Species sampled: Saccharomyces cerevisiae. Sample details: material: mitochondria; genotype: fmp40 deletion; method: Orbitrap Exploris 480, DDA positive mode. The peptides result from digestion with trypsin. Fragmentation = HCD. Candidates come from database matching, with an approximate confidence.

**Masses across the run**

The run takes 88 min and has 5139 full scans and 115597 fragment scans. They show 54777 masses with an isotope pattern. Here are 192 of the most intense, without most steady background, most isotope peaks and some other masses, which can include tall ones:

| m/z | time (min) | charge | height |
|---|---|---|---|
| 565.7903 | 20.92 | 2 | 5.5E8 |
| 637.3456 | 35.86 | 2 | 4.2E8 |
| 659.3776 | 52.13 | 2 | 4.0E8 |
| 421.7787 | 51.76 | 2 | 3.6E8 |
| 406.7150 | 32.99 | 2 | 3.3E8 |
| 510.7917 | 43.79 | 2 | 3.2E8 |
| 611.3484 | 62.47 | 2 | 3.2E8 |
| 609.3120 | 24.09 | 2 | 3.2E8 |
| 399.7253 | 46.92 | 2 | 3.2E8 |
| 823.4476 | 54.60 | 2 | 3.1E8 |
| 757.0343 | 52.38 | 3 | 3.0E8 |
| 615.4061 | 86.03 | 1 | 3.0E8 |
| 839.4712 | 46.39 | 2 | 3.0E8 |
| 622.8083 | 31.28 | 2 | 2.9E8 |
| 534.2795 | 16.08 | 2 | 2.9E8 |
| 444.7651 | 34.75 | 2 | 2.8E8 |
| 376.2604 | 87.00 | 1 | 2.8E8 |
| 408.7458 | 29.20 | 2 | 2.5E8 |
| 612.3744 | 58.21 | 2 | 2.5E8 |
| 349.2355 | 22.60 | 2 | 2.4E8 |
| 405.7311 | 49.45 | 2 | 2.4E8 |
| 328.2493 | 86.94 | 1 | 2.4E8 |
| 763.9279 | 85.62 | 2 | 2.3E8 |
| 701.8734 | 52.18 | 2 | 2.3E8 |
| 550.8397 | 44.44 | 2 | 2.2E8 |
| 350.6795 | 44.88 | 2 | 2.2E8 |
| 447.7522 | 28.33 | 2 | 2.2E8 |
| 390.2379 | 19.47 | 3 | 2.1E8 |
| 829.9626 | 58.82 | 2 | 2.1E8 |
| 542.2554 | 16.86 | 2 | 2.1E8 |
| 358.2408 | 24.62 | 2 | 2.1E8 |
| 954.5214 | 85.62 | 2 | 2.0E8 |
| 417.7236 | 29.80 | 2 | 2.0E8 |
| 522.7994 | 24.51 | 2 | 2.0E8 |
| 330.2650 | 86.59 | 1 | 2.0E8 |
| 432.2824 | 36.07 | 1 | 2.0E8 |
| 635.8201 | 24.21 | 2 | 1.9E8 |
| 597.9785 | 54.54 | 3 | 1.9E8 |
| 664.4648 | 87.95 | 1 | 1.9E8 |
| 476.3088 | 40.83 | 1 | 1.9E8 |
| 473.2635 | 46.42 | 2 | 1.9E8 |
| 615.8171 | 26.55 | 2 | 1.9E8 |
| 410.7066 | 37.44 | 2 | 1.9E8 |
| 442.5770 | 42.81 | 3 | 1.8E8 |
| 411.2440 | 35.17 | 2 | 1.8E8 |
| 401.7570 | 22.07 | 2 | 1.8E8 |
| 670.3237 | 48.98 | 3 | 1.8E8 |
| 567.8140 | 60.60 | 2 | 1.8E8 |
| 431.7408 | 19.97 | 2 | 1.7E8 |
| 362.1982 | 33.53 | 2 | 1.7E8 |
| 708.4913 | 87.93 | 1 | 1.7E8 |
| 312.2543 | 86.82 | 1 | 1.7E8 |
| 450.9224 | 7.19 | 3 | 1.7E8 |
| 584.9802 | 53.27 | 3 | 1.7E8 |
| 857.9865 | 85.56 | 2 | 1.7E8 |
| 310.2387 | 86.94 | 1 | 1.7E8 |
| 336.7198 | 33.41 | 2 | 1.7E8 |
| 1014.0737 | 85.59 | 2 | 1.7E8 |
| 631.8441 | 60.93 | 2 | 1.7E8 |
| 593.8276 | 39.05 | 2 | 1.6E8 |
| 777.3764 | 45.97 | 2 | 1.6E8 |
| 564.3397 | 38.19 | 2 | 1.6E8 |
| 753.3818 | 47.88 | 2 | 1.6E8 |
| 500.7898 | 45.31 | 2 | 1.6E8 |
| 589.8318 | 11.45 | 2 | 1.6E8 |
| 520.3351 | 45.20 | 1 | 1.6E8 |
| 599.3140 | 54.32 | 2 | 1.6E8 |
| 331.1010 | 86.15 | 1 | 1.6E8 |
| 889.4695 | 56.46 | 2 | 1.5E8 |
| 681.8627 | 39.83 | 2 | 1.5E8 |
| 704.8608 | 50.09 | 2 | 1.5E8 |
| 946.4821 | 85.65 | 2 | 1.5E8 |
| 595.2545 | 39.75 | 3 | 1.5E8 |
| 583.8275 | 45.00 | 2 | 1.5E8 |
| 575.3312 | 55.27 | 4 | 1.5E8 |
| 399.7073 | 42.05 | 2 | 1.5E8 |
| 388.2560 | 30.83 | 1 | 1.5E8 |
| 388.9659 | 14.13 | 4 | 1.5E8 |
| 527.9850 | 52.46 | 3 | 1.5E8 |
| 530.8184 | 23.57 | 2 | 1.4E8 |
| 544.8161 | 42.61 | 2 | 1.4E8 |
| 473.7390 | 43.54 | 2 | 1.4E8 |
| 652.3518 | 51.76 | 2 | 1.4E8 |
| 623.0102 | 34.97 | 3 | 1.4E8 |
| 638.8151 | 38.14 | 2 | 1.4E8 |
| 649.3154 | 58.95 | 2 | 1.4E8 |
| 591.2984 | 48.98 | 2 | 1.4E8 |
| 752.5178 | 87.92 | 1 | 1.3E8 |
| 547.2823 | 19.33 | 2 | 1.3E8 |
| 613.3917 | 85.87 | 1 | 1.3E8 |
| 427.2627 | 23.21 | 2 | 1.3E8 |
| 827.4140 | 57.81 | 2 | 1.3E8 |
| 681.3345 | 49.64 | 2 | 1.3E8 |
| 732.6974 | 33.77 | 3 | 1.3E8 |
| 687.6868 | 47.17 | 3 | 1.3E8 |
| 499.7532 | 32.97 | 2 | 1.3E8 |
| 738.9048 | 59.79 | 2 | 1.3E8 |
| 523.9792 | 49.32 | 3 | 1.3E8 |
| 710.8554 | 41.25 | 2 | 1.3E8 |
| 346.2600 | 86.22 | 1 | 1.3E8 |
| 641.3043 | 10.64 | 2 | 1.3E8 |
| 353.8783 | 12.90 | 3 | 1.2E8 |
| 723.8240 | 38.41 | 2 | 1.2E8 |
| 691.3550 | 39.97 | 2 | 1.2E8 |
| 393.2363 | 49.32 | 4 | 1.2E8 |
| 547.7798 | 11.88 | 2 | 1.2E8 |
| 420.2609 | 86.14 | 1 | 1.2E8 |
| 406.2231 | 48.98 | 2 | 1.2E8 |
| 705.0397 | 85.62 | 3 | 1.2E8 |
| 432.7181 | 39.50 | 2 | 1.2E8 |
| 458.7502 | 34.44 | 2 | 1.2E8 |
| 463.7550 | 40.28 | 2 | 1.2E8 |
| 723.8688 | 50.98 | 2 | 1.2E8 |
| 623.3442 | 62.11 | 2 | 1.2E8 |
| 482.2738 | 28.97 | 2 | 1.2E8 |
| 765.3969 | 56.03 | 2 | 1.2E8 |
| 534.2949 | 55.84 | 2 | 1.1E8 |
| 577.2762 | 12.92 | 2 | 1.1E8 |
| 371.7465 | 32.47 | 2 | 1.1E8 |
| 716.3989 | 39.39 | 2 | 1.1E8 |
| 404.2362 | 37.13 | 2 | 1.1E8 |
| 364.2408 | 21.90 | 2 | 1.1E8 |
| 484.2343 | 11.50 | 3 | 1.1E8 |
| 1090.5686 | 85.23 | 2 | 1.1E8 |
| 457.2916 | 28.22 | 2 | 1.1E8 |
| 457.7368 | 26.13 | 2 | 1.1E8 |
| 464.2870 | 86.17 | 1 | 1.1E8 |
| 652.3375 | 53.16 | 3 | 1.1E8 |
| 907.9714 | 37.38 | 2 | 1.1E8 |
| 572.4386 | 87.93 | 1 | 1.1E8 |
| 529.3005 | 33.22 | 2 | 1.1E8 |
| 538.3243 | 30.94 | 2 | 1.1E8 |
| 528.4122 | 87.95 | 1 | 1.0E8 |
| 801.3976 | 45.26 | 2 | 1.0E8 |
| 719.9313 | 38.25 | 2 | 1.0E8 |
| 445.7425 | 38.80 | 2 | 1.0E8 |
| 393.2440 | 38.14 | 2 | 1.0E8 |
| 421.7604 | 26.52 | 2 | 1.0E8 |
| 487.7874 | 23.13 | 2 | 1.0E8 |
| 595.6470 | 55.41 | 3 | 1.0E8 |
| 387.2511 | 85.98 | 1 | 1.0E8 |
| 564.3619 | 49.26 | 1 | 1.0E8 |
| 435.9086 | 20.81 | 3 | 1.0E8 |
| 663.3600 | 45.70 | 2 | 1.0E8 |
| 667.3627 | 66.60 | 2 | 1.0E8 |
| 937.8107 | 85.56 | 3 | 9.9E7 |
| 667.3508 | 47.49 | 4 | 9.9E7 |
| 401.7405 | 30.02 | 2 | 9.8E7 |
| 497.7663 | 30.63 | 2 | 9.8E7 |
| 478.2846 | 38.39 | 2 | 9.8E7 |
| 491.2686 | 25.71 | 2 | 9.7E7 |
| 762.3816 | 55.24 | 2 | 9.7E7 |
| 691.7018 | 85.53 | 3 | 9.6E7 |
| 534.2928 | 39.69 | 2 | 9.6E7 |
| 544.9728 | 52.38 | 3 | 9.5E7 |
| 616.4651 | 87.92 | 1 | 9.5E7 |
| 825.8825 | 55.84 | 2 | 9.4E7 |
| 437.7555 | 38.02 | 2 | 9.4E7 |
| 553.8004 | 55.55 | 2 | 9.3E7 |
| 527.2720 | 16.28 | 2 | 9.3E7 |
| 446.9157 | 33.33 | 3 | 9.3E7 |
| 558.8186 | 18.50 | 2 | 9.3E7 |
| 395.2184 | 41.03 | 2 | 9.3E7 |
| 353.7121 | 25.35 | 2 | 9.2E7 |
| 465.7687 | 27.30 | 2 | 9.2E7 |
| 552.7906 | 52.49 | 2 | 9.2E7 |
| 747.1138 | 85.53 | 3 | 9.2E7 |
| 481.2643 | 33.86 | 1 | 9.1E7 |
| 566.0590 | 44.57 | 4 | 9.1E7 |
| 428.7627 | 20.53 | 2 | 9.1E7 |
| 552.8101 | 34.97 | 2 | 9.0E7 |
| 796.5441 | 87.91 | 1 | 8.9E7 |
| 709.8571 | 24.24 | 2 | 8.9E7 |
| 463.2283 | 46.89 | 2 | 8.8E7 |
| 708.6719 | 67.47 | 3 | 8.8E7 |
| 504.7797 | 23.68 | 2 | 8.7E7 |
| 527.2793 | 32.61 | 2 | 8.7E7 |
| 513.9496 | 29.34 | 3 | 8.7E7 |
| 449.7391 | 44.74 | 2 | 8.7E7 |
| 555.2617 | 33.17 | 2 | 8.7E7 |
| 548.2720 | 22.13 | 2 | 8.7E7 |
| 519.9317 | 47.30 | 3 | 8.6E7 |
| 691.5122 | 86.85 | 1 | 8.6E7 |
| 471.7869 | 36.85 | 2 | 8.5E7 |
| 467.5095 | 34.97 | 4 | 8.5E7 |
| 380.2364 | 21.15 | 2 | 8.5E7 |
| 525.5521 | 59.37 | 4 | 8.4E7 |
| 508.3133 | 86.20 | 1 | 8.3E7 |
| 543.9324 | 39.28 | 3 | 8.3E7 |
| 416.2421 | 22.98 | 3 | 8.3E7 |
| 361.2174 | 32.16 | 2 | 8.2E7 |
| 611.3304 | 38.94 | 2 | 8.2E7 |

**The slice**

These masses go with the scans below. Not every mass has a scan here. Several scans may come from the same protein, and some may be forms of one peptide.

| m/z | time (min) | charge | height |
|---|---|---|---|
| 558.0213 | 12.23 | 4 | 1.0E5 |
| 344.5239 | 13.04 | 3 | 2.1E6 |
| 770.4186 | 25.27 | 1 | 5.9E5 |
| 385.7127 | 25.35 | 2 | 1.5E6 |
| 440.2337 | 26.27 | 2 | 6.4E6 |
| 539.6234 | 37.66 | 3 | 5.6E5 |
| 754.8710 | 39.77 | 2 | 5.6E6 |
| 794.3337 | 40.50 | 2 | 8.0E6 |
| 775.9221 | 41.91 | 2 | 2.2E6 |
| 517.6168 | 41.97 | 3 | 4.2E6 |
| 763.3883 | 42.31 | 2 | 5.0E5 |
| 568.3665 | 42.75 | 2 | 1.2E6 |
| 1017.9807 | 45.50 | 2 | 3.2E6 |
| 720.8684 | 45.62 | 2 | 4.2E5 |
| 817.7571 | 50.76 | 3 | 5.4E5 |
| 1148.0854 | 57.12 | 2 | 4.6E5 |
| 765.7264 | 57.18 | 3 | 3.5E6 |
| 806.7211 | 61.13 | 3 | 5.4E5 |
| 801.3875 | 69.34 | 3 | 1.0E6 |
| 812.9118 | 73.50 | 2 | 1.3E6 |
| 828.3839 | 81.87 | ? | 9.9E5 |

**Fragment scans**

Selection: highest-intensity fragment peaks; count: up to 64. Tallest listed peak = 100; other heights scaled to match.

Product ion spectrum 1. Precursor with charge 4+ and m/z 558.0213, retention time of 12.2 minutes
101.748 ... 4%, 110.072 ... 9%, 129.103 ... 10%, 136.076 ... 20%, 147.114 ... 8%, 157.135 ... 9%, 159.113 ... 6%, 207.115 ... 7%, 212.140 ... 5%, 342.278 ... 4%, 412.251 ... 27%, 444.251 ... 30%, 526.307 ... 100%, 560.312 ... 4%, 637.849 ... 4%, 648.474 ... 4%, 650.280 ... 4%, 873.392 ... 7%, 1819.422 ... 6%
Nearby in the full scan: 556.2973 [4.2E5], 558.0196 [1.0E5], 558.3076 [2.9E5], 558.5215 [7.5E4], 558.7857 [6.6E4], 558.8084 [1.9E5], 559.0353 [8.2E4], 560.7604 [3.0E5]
Likeliest peptide: unidentified

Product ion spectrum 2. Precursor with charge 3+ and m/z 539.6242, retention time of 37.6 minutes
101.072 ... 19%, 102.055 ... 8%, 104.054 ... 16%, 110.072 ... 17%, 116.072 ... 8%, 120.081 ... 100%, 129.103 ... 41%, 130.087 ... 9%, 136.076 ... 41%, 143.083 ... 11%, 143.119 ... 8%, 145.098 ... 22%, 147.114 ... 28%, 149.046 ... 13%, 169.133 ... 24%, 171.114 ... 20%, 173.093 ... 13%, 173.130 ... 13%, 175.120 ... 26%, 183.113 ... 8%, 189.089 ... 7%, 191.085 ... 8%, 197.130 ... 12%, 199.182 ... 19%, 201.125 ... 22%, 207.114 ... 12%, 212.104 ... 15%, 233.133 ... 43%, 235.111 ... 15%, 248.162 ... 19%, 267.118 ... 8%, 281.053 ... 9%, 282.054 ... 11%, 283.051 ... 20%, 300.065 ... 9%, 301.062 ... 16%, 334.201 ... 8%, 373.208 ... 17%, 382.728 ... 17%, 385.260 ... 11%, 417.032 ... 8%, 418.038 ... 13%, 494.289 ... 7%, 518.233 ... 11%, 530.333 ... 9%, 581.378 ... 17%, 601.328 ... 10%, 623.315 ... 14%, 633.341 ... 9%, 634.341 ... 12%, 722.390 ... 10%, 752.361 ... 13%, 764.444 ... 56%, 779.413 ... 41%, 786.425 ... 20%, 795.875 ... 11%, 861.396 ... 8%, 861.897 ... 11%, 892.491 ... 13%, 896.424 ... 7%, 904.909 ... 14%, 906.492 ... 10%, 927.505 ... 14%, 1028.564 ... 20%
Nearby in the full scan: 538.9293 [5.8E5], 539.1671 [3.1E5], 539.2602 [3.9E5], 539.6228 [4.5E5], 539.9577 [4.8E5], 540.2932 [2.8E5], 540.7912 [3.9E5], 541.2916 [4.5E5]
Likeliest peptide: MVASTVTYPHEILR, probability 0.75; alternatively M[Oxidation]IASAVTYPHEILR, probability 0.10; alternatively something unlisted, probability 0.15
Peak assignments, taking the likeliest candidate: immonium E (102.055), immonium M (104.054), immonium H (110.072), immonium Y (136.076), y1 (175.120), y5 2+ (334.201), y6 2+ (382.728), y4 (530.333), y6 (764.444), y7 (927.505), y8 (1028.564)

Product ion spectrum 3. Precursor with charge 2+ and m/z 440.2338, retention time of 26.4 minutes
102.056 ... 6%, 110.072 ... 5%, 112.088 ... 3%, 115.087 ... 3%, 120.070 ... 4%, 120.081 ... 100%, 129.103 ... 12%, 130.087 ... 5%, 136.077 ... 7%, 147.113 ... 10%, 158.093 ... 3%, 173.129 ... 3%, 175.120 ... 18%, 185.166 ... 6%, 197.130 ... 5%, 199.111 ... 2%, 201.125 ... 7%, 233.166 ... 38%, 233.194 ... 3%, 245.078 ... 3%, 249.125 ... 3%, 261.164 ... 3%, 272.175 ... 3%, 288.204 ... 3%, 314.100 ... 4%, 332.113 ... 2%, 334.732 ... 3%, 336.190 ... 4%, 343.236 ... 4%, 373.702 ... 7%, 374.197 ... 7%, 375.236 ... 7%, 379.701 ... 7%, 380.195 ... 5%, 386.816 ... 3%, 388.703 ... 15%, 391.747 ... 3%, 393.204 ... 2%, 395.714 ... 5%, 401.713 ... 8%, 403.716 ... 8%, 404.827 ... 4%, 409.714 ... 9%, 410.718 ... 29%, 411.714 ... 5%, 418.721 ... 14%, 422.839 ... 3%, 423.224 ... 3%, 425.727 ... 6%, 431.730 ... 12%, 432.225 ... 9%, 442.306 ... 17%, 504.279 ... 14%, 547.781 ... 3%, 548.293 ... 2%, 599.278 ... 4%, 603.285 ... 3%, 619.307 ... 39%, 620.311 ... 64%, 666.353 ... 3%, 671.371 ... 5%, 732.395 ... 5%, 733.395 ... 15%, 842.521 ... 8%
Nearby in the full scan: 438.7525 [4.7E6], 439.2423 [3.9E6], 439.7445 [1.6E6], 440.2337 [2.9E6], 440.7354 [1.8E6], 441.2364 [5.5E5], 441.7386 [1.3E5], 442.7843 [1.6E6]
Likeliest peptide: FIDESIR, probability 0.99
Peak assignments: immonium E (102.056), immonium R-NH3 (112.088), immonium F (120.081), y1-NH3 (158.093), y1 (175.120), a2 (233.166), b2 (261.164), y2 (288.204), int DES-H2O (314.100), int DES (332.113), y3 (375.236), y4 (504.279), y5 (619.307), y6 (732.395)

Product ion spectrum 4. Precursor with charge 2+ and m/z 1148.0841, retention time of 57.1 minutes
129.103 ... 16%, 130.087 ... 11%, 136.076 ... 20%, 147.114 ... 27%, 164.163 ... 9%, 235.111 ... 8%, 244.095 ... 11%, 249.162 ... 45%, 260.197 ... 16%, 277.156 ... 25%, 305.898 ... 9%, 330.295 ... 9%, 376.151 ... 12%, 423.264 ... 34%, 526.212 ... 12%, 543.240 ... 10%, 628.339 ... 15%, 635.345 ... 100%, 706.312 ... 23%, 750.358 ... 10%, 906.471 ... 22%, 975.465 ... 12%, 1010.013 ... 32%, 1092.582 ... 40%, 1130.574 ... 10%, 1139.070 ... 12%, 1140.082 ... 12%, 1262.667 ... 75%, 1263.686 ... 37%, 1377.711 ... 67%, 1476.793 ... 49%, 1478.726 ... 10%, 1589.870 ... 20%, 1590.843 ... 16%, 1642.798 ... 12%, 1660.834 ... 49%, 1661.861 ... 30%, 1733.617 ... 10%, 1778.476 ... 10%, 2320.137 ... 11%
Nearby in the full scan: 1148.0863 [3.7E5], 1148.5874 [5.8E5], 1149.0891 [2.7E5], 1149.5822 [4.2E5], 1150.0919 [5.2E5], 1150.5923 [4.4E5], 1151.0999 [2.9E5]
Likeliest peptide: YIGENELVDGISVRDPDYLK, probability 0.99
Peak assignments: y1-H2O (129.103), y1-NH3 (130.087), immonium Y (136.076), y1 (147.114), int EN (244.095), a2 (249.162), y2 (260.197), b2 (277.156), int PDY (376.151), y3 (423.264), y5 (635.345), b6 (706.312), y7 (906.471), y18 2+ (1010.013), y9 (1092.582), precursor-H2O 2+ (1139.070), y11 (1262.667), y12 (1377.711), y13 (1476.793), y14 (1589.870), b15-H2O (1642.798), b15 (1660.834)

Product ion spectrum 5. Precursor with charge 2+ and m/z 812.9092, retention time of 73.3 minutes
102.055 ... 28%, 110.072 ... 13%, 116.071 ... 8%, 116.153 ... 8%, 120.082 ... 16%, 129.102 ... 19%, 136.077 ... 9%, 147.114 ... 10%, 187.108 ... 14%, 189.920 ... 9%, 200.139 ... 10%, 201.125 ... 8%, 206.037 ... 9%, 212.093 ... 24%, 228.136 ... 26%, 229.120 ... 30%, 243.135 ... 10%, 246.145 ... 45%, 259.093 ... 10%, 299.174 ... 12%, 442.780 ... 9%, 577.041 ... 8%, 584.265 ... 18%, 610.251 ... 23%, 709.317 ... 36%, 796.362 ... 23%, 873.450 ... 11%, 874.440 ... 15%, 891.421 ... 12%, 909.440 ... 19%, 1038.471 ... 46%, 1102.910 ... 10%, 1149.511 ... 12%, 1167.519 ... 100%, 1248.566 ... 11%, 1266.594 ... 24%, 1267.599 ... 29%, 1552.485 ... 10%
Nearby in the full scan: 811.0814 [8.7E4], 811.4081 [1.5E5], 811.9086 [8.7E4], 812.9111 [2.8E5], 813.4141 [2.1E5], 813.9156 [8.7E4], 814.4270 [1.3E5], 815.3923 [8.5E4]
Likeliest peptide: EIDHDVSLEEVINI, probability 0.99
Peak assignments: a1 (102.055), immonium H (110.072), int VS (187.108), int SL (201.125), y2-H2O (228.136), y2-NH3 (229.120), b2 (243.135), y2 (246.145), int EE (259.093), b10 2+ (584.265), b5 (610.251), b6 (709.317), b7 (796.362), b8-H2O (891.421), b8 (909.440), b9 (1038.471), b10-H2O (1149.511), b10 (1167.519), b11-H2O (1248.566), b11 (1266.594), b11 M+1 (1267.599)

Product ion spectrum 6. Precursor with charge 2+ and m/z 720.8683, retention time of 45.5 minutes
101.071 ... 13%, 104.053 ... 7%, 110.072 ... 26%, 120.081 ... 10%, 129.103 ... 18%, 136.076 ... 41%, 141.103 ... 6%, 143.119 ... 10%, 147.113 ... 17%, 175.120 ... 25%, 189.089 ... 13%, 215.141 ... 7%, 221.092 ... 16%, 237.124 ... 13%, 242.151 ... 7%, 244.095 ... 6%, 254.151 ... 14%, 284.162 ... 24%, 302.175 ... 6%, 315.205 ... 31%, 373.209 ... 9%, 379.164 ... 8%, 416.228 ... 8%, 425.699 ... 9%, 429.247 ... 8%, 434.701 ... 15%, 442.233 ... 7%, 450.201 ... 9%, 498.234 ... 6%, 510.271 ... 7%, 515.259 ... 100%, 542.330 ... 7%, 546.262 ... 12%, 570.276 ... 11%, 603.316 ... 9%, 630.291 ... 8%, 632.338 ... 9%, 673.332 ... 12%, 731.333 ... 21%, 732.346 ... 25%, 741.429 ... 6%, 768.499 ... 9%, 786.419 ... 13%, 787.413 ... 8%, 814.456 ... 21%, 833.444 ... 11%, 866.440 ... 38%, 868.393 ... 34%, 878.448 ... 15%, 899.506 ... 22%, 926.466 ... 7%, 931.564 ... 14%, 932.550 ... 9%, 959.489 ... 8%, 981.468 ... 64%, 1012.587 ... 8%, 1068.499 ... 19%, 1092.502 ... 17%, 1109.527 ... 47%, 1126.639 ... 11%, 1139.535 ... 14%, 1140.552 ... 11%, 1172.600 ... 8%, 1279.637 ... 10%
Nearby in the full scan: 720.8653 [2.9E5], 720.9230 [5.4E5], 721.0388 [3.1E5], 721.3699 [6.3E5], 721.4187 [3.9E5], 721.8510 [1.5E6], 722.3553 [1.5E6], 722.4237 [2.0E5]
Likeliest peptide: STIASLHTDPNER, probability 0.90
Peak assignments: immonium H (110.072), y1 (175.120), b2 (189.089), int TI (215.141), int NE (244.095), b3-H2O (284.162), b3 (302.175), b4 (373.209), y7-H2O 2+ (425.699), y7 2+ (434.701), b5-H2O (442.233), y4-NH3 (498.234), y4 (515.259), y10 2+ (570.276), y5 (630.291), y6 (731.333), y7 (868.393), b9 (926.466), y8 (981.468), y9 (1068.499), y10 (1139.535)

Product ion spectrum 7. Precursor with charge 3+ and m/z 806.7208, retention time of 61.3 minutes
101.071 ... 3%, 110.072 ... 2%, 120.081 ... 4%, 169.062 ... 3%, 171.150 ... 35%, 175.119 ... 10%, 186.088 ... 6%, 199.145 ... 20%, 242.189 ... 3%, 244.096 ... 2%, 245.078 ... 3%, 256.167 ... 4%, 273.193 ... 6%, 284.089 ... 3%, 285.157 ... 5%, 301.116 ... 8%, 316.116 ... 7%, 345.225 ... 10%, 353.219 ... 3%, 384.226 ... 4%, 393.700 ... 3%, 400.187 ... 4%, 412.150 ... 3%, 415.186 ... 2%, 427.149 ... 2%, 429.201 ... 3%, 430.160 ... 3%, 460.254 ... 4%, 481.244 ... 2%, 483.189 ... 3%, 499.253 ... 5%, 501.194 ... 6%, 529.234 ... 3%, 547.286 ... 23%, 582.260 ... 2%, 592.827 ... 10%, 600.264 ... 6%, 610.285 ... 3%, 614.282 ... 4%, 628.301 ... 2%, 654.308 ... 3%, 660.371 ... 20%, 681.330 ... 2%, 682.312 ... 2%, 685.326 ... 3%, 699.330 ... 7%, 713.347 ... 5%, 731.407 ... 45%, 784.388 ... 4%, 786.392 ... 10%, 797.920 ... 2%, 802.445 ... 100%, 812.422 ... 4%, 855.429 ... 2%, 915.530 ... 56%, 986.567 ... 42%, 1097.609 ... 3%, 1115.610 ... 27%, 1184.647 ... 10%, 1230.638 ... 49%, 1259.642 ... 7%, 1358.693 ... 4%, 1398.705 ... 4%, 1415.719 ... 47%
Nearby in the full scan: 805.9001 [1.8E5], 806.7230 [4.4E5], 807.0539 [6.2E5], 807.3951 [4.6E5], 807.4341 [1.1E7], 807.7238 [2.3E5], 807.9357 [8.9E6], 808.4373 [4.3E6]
Likeliest peptide: NTMGLIHNLEM[Oxidation]NTFPHFTER, probability 0.30; alternatively NTM[Oxidation]GLIHNLEMNTFPHFTER, probability 0.25; alternatively something unlisted, probability 0.45
Peak assignments, taking the likeliest candidate: immonium H (110.072), immonium F (120.081), y1 (175.119), y6 2+ (393.700), y6 (786.392)

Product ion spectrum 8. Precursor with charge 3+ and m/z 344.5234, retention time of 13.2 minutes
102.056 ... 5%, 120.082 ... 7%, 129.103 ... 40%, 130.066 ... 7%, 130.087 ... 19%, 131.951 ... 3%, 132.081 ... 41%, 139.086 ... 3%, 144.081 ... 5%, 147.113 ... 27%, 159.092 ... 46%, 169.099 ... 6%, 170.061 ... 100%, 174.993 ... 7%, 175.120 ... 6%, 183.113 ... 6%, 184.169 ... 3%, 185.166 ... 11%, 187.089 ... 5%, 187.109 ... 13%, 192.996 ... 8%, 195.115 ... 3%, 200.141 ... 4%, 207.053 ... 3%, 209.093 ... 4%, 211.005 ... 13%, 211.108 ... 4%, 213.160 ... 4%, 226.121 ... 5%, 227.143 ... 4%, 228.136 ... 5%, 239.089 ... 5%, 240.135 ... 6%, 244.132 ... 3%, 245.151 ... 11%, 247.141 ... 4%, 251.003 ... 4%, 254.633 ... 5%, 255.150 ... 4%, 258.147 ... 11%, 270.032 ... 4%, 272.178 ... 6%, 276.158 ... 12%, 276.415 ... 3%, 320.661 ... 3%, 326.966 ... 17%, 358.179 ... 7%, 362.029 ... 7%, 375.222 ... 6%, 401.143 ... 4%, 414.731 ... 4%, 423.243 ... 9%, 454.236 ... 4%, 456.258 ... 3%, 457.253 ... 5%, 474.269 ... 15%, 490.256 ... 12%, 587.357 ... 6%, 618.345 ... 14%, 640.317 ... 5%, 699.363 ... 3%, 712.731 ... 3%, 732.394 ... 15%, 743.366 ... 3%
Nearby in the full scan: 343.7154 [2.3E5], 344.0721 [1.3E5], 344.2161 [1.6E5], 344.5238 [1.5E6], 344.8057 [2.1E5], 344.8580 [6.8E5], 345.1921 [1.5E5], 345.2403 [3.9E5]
Likeliest peptide: WLNKDVEK, probability 0.99
Peak assignments: immonium E (102.056), y1-H2O (129.103), y2-NH3 2+ (130.066), y1-NH3 (130.087), y1 (147.113), immonium W (159.092), y2-H2O (258.147), a2 (272.178), y2 (276.158), b5-NH3 2+ (320.661), y3 (375.222), y7-NH3 2+ (414.731), y7 2+ (423.243), y4 (490.256), y5 (618.345), b5-NH3 (640.317), y6 (732.394)

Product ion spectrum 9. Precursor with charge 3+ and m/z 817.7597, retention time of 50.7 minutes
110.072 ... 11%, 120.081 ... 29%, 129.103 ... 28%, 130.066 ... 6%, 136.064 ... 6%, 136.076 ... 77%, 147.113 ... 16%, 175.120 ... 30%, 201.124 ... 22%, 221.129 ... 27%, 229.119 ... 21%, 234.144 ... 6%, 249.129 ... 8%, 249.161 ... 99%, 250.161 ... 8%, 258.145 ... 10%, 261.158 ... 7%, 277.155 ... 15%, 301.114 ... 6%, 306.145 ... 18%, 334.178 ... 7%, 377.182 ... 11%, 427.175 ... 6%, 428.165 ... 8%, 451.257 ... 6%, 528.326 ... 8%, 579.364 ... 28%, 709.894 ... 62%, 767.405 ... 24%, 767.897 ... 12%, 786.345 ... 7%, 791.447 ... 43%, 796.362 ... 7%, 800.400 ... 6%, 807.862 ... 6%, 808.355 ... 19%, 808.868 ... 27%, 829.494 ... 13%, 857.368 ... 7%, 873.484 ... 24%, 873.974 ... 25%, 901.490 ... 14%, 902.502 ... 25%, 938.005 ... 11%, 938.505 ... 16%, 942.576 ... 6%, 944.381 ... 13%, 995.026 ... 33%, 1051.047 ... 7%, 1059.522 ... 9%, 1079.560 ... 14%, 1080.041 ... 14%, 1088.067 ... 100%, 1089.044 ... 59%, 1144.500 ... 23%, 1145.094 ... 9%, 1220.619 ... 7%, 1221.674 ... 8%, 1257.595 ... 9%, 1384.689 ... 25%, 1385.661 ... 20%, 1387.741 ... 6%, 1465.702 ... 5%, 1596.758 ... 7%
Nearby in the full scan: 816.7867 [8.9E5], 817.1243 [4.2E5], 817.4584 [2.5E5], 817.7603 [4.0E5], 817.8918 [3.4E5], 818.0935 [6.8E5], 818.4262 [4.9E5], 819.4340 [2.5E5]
Compared with scan 4, the neutral mass is about 156.10 Da heavier. Recurring here: scan 4's b2. Shifted by that mass, divided by the ion's charge: that scan's y3 to 579.364 (y4 here), y5 to 791.447 (y6 here), y18 2+ to 1088.067 (y19 2+ here).
Likeliest peptide: YIGENELVDGISVRDPDYLKR, probability 0.99
Peak assignments: immonium Y (136.076), y1 (175.120), int IS (201.124), a2 (249.161), int GIS (258.145), b2 (277.155), int GEN (301.114), b3 (334.178), y4 (579.364), y12 2+ (709.894), y13 2+ (767.405), y6 (791.447), y15 2+ (873.484), y16 2+ (938.005), y16 2+ M+1 (938.505), y17 2+ (995.026), y18-NH3 2+ (1051.047), y19-NH3 2+ (1079.560), y19 2+ (1088.067)

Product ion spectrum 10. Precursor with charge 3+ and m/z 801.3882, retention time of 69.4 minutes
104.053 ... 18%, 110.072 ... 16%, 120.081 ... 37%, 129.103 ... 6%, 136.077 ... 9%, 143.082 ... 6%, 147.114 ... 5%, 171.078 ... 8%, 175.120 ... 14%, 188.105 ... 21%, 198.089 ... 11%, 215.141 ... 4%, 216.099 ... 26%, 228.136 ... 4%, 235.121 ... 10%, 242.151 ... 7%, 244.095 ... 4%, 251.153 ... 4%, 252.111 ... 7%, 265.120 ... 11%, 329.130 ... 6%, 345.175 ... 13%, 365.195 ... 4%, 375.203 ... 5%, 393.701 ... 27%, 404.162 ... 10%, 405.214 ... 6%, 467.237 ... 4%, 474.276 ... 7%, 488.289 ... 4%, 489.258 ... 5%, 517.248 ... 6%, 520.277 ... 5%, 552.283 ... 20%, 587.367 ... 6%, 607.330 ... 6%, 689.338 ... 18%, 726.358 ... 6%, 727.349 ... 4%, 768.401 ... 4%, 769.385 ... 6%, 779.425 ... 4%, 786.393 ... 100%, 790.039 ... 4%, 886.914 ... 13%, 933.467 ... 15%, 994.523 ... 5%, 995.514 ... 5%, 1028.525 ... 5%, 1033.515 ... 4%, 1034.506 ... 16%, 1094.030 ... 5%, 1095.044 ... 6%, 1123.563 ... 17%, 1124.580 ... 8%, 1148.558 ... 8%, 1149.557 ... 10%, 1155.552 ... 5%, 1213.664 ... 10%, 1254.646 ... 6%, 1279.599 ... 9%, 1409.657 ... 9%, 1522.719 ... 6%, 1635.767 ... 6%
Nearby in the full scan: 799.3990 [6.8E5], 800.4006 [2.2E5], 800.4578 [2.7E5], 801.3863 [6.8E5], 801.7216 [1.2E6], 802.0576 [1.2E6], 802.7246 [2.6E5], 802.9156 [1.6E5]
Likeliest peptide: NTMGLIHNLEMNTFPHFTER, probability 0.99
Peak assignments: immonium M (104.053), immonium H (110.072), immonium F (120.081), y1 (175.120), a2 (188.105), b2-H2O (198.089), b2 (216.099), int NL (228.136), int PH (235.121), int IH (251.153), int HN (252.111), b3-H2O (329.130), y5 2+ (345.175), int IHN (365.195), y6 2+ (393.701), b4 (404.162), y3 (405.214), y7 2+ (467.237), b9-NH3 2+ (489.258), b5 (517.248), y4 (552.283), y5 (689.338), b13-H2O 2+ (726.358), y6 (786.393), y14 2+ (886.914), y7 (933.467), b9 (994.523), y17 2+ (1028.525), y8 (1034.506), y18 2+ (1094.030), b10 (1123.563), y9 (1148.558), y9 M+1 (1149.557), y10 (1279.599), y13 (1635.767)

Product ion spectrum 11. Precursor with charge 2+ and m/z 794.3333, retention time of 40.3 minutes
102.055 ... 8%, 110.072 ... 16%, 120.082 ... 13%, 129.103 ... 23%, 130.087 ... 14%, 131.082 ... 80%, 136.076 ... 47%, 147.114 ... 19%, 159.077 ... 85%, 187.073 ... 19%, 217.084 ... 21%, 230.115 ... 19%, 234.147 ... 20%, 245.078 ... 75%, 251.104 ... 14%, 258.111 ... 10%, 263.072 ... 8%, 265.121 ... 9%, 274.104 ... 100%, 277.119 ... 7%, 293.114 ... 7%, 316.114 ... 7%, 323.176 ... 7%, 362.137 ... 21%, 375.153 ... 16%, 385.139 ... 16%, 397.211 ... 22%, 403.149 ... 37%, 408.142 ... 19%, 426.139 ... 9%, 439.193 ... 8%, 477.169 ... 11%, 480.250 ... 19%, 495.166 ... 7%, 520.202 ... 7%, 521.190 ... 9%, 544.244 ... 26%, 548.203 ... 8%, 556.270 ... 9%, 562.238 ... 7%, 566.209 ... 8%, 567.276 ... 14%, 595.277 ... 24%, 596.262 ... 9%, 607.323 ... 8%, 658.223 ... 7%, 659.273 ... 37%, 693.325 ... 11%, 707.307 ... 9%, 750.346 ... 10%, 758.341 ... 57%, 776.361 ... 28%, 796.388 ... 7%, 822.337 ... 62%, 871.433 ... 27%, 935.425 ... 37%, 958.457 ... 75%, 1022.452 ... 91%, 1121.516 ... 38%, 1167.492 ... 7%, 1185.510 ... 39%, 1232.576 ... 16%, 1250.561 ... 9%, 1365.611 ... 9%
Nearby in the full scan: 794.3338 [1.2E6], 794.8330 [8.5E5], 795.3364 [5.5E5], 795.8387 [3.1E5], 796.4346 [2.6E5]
Likeliest peptide: SADEYSLYDM[Oxidation]YSK, probability 0.99
Peak assignments: immonium E (102.055), y1-H2O (129.103), y1-NH3 (130.087), a2 (131.082), immonium Y (136.076), y1 (147.114), b2 (159.077), int AD (187.073), int DE-CO (217.084), y2 (234.147), int DE (245.078), int YS (251.104), int DM[Oxidation] (263.072), int EY-CO (265.121), b3 (274.104), int EY (293.114), int ADE (316.114), a4 (375.153), b4-H2O (385.139), y3 (397.211), b4 (403.149), int DEY (408.142), y4-CH4SO (480.250), y4 (544.244), b5-H2O (548.203), b5 (566.209), y5-CH4SO (595.277), y5 (659.273), y6-CH4SO (758.341), y6 (822.337), y7 (935.425), y8-CH4SO (958.457), y8 (1022.452), y9-CH4SO (1121.516), y9-H2O (1167.492), y9 (1185.510), y10-CH4SO (1250.561)

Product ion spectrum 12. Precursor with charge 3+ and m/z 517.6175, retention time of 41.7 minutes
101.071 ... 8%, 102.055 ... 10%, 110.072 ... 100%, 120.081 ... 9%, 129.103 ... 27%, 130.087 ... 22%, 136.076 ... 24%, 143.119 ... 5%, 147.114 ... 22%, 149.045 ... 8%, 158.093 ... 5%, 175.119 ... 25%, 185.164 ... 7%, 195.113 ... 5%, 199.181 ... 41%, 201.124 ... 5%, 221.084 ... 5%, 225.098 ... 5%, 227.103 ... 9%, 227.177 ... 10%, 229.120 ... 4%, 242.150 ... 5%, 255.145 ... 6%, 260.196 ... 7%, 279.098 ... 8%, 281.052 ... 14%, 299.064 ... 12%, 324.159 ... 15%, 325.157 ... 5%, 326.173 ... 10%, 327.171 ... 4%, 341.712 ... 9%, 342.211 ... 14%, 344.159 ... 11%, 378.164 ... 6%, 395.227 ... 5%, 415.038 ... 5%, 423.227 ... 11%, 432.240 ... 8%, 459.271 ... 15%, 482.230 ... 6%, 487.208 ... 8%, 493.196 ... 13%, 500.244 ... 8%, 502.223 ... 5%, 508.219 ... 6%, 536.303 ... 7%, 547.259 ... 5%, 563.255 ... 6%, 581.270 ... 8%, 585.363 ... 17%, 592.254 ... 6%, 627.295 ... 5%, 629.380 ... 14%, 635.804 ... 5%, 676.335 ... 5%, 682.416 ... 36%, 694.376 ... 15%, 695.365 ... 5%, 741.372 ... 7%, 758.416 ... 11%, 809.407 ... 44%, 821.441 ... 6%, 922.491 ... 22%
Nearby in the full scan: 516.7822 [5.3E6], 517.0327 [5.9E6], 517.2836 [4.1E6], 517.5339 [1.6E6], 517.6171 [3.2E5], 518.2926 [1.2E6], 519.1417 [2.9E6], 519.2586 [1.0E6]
Likeliest peptide: HQVDTIVEGIGLNR, probability 0.90
Peak assignments: immonium Q (101.071), immonium E (102.055), immonium H (110.072), y1-NH3 (158.093), y1 (175.119), y4 (459.271), y10 2+ (536.303), b5-H2O (563.255), b5 (581.270), y6 (629.380), b6-H2O (676.335), y7 (758.416)

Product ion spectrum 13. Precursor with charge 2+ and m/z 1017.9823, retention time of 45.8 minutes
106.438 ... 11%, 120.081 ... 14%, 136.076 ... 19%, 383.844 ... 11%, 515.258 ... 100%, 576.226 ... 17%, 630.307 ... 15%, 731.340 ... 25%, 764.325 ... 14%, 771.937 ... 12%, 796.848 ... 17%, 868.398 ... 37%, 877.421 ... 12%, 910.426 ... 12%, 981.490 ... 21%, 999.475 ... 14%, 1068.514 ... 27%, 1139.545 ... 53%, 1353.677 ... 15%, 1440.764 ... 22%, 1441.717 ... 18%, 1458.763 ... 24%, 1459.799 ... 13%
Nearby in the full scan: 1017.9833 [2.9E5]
Likeliest peptide: EESFTSTIASLHTDPNER with an M+1 precursor, probability 0.90
Peak assignments: immonium F (120.081), y4 (515.258), b5-H2O (576.226), y6 (731.340), b7-H2O (764.325), y7 (868.398), y8 (981.490), y9 (1068.514), y10 (1139.545), y12 (1353.677)

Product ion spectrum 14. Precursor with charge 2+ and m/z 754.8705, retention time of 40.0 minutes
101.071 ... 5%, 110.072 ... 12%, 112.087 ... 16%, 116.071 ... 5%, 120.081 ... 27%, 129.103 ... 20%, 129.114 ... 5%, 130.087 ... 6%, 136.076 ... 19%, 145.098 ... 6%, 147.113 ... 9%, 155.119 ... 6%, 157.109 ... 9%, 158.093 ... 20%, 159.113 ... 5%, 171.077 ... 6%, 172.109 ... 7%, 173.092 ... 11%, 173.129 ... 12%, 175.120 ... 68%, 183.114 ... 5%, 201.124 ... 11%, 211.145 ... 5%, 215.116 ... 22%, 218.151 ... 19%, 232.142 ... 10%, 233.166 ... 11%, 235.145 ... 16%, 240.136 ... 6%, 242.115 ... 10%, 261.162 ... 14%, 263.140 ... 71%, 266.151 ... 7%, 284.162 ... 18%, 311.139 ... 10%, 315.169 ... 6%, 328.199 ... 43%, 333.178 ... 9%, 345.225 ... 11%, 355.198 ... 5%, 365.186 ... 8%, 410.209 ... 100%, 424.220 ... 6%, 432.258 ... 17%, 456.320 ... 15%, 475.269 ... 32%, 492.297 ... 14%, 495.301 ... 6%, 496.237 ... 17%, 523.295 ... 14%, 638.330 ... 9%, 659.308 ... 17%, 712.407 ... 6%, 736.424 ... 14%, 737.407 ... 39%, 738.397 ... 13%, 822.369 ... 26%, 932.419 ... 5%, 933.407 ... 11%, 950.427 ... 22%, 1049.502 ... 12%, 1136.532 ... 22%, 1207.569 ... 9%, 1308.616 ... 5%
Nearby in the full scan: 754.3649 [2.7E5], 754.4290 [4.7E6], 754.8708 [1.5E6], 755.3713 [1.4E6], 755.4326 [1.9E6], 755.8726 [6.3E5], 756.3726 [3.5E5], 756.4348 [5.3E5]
Likeliest peptide: LSTASVQYYYDAK, probability 0.99
Peak assignments: immonium Q (101.071), y1-H2O (129.103), y1-NH3 (130.087), immonium Y (136.076), y1 (147.113), a2 (173.129), b2-H2O (183.114), b2 (201.124), y2 (218.151), b3-H2O (284.162), y3-H2O (315.169), y3 (333.178), b4-H2O (355.198), y4 (496.237), y5 (659.308), y6 (822.369), y7-H2O (932.419), y7-NH3 (933.407), y7 (950.427), y8 (1049.502), y9 (1136.532), y10 (1207.569), y11 (1308.616)

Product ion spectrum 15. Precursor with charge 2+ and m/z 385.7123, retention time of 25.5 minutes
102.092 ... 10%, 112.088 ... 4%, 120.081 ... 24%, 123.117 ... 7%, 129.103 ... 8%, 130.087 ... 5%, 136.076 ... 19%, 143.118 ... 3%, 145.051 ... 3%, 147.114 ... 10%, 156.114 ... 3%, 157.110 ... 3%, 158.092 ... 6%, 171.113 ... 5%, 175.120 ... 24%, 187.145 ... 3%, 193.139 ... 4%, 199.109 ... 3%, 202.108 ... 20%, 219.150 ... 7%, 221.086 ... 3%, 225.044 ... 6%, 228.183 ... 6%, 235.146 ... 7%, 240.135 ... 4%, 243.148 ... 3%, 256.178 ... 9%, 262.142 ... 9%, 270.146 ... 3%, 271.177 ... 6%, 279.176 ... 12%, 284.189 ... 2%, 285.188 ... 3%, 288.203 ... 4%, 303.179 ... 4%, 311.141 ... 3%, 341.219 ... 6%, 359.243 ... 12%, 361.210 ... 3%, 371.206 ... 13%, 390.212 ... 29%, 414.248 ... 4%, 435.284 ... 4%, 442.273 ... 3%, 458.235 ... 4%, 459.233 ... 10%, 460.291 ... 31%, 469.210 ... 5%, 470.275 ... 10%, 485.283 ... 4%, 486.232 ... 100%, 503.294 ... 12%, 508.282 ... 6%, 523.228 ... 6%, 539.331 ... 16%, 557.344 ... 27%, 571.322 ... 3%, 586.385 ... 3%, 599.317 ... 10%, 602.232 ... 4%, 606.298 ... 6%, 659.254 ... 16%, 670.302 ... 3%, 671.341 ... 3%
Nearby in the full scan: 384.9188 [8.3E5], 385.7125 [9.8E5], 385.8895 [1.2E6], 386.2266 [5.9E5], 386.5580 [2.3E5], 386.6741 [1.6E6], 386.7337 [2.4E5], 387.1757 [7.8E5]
Likeliest peptide: [Gln->pyro-Glu]-QGVLSQR, probability 0.90
Peak assignments: immonium R-NH3 (112.088), y1-H2O (157.110), y1-NH3 (158.092), y1 (175.120), a3 (240.135), y4-H2O 2+ (243.148), y2 (303.179), y3 (390.212), y4-H2O (485.283), y4 (503.294)

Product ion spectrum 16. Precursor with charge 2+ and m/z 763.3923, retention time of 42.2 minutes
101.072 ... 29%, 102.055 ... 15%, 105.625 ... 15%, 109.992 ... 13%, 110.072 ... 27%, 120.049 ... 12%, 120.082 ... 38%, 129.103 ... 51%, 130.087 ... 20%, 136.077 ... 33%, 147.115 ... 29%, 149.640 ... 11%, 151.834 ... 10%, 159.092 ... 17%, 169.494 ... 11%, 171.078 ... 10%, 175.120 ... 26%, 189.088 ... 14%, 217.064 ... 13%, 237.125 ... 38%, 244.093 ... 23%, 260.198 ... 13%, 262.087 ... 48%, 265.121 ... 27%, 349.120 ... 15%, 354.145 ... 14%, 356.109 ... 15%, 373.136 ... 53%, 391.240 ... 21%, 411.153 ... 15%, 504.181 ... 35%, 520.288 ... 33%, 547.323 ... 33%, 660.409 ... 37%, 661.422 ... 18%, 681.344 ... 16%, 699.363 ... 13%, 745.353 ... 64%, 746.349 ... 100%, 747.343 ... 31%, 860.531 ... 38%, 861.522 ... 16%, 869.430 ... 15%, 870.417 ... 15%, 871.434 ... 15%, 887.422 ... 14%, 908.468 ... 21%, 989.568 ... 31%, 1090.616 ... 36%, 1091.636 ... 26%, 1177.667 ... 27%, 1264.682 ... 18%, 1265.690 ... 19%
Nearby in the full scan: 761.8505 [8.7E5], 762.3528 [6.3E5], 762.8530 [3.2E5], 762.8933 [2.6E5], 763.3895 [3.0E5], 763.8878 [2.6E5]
Likeliest peptide: M[Oxidation]NSSTESIIGTTLR, probability 0.90
Peak assignments: immonium E (102.055), a1 (120.049), y1 (175.120), b2 (262.087), b3 (349.120), y5 (547.323), y6 (660.409), y8 (860.531), y9 (989.568), y10 (1090.616), y12 (1264.682), y12 M+1 (1265.690)

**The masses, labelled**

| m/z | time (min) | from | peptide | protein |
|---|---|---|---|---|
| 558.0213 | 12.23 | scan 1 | unknown | - |
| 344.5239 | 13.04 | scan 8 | WLNKDVEK | MIC26 |
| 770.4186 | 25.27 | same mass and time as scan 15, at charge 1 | [Gln->pyro-Glu]-QGVLSQR | MIC26 |
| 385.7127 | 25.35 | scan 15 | [Gln->pyro-Glu]-QGVLSQR | MIC26 |
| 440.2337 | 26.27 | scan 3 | FIDESIR | MCY1 |
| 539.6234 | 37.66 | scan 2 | MVASTVTYPHEILR (uncertain) | - |
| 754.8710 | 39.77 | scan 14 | LSTASVQYYYDAK | MIC26 |
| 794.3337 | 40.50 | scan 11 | SADEYSLYDM[Oxidation]YSK | AIM41 |
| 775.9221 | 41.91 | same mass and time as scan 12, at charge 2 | HQVDTIVEGIGLNR | MCY1 |
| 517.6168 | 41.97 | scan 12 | HQVDTIVEGIGLNR | MCY1 |
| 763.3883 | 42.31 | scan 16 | M[Oxidation]NSSTESIIGTTLR | YIA6 |
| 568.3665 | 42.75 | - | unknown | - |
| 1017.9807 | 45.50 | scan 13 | EESFTSTIASLHTDPNER with an M+1 precursor | MIC26 |
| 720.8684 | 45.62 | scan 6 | STIASLHTDPNER | MIC26 |
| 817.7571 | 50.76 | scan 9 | YIGENELVDGISVRDPDYLKR | MIC26 |
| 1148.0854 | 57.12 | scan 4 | YIGENELVDGISVRDPDYLK | MIC26 |
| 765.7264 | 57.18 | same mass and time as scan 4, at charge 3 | YIGENELVDGISVRDPDYLK | MIC26 |
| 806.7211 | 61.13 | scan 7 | NTMGLIHNLEM[Oxidation]NTFPHFTER (only a guess) | MIC26, if the peptide is right |
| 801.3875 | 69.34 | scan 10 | NTMGLIHNLEMNTFPHFTER | MIC26 |
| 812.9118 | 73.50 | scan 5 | EIDHDVSLEEVINI | MCY1 |
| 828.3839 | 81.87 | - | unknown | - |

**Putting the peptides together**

- Scans 3, 5 and 12: 3 peptides of Putative mitochondrial cysteine synthase (MCY1, P53206). These scans cover residues 284-297, 308-314 and 380-393 of its 393 residues.
- Scans 4, 6, 8, 9, 10, 13, 14 and 15: 8 peptides of MICOS subunit MIC26 (MIC26, P50087). These scans cover residues 41-47, 51-71, 102-119, 168-187, 198-210 and 212-219 of its 233 residues. Scan 7 may belong here too.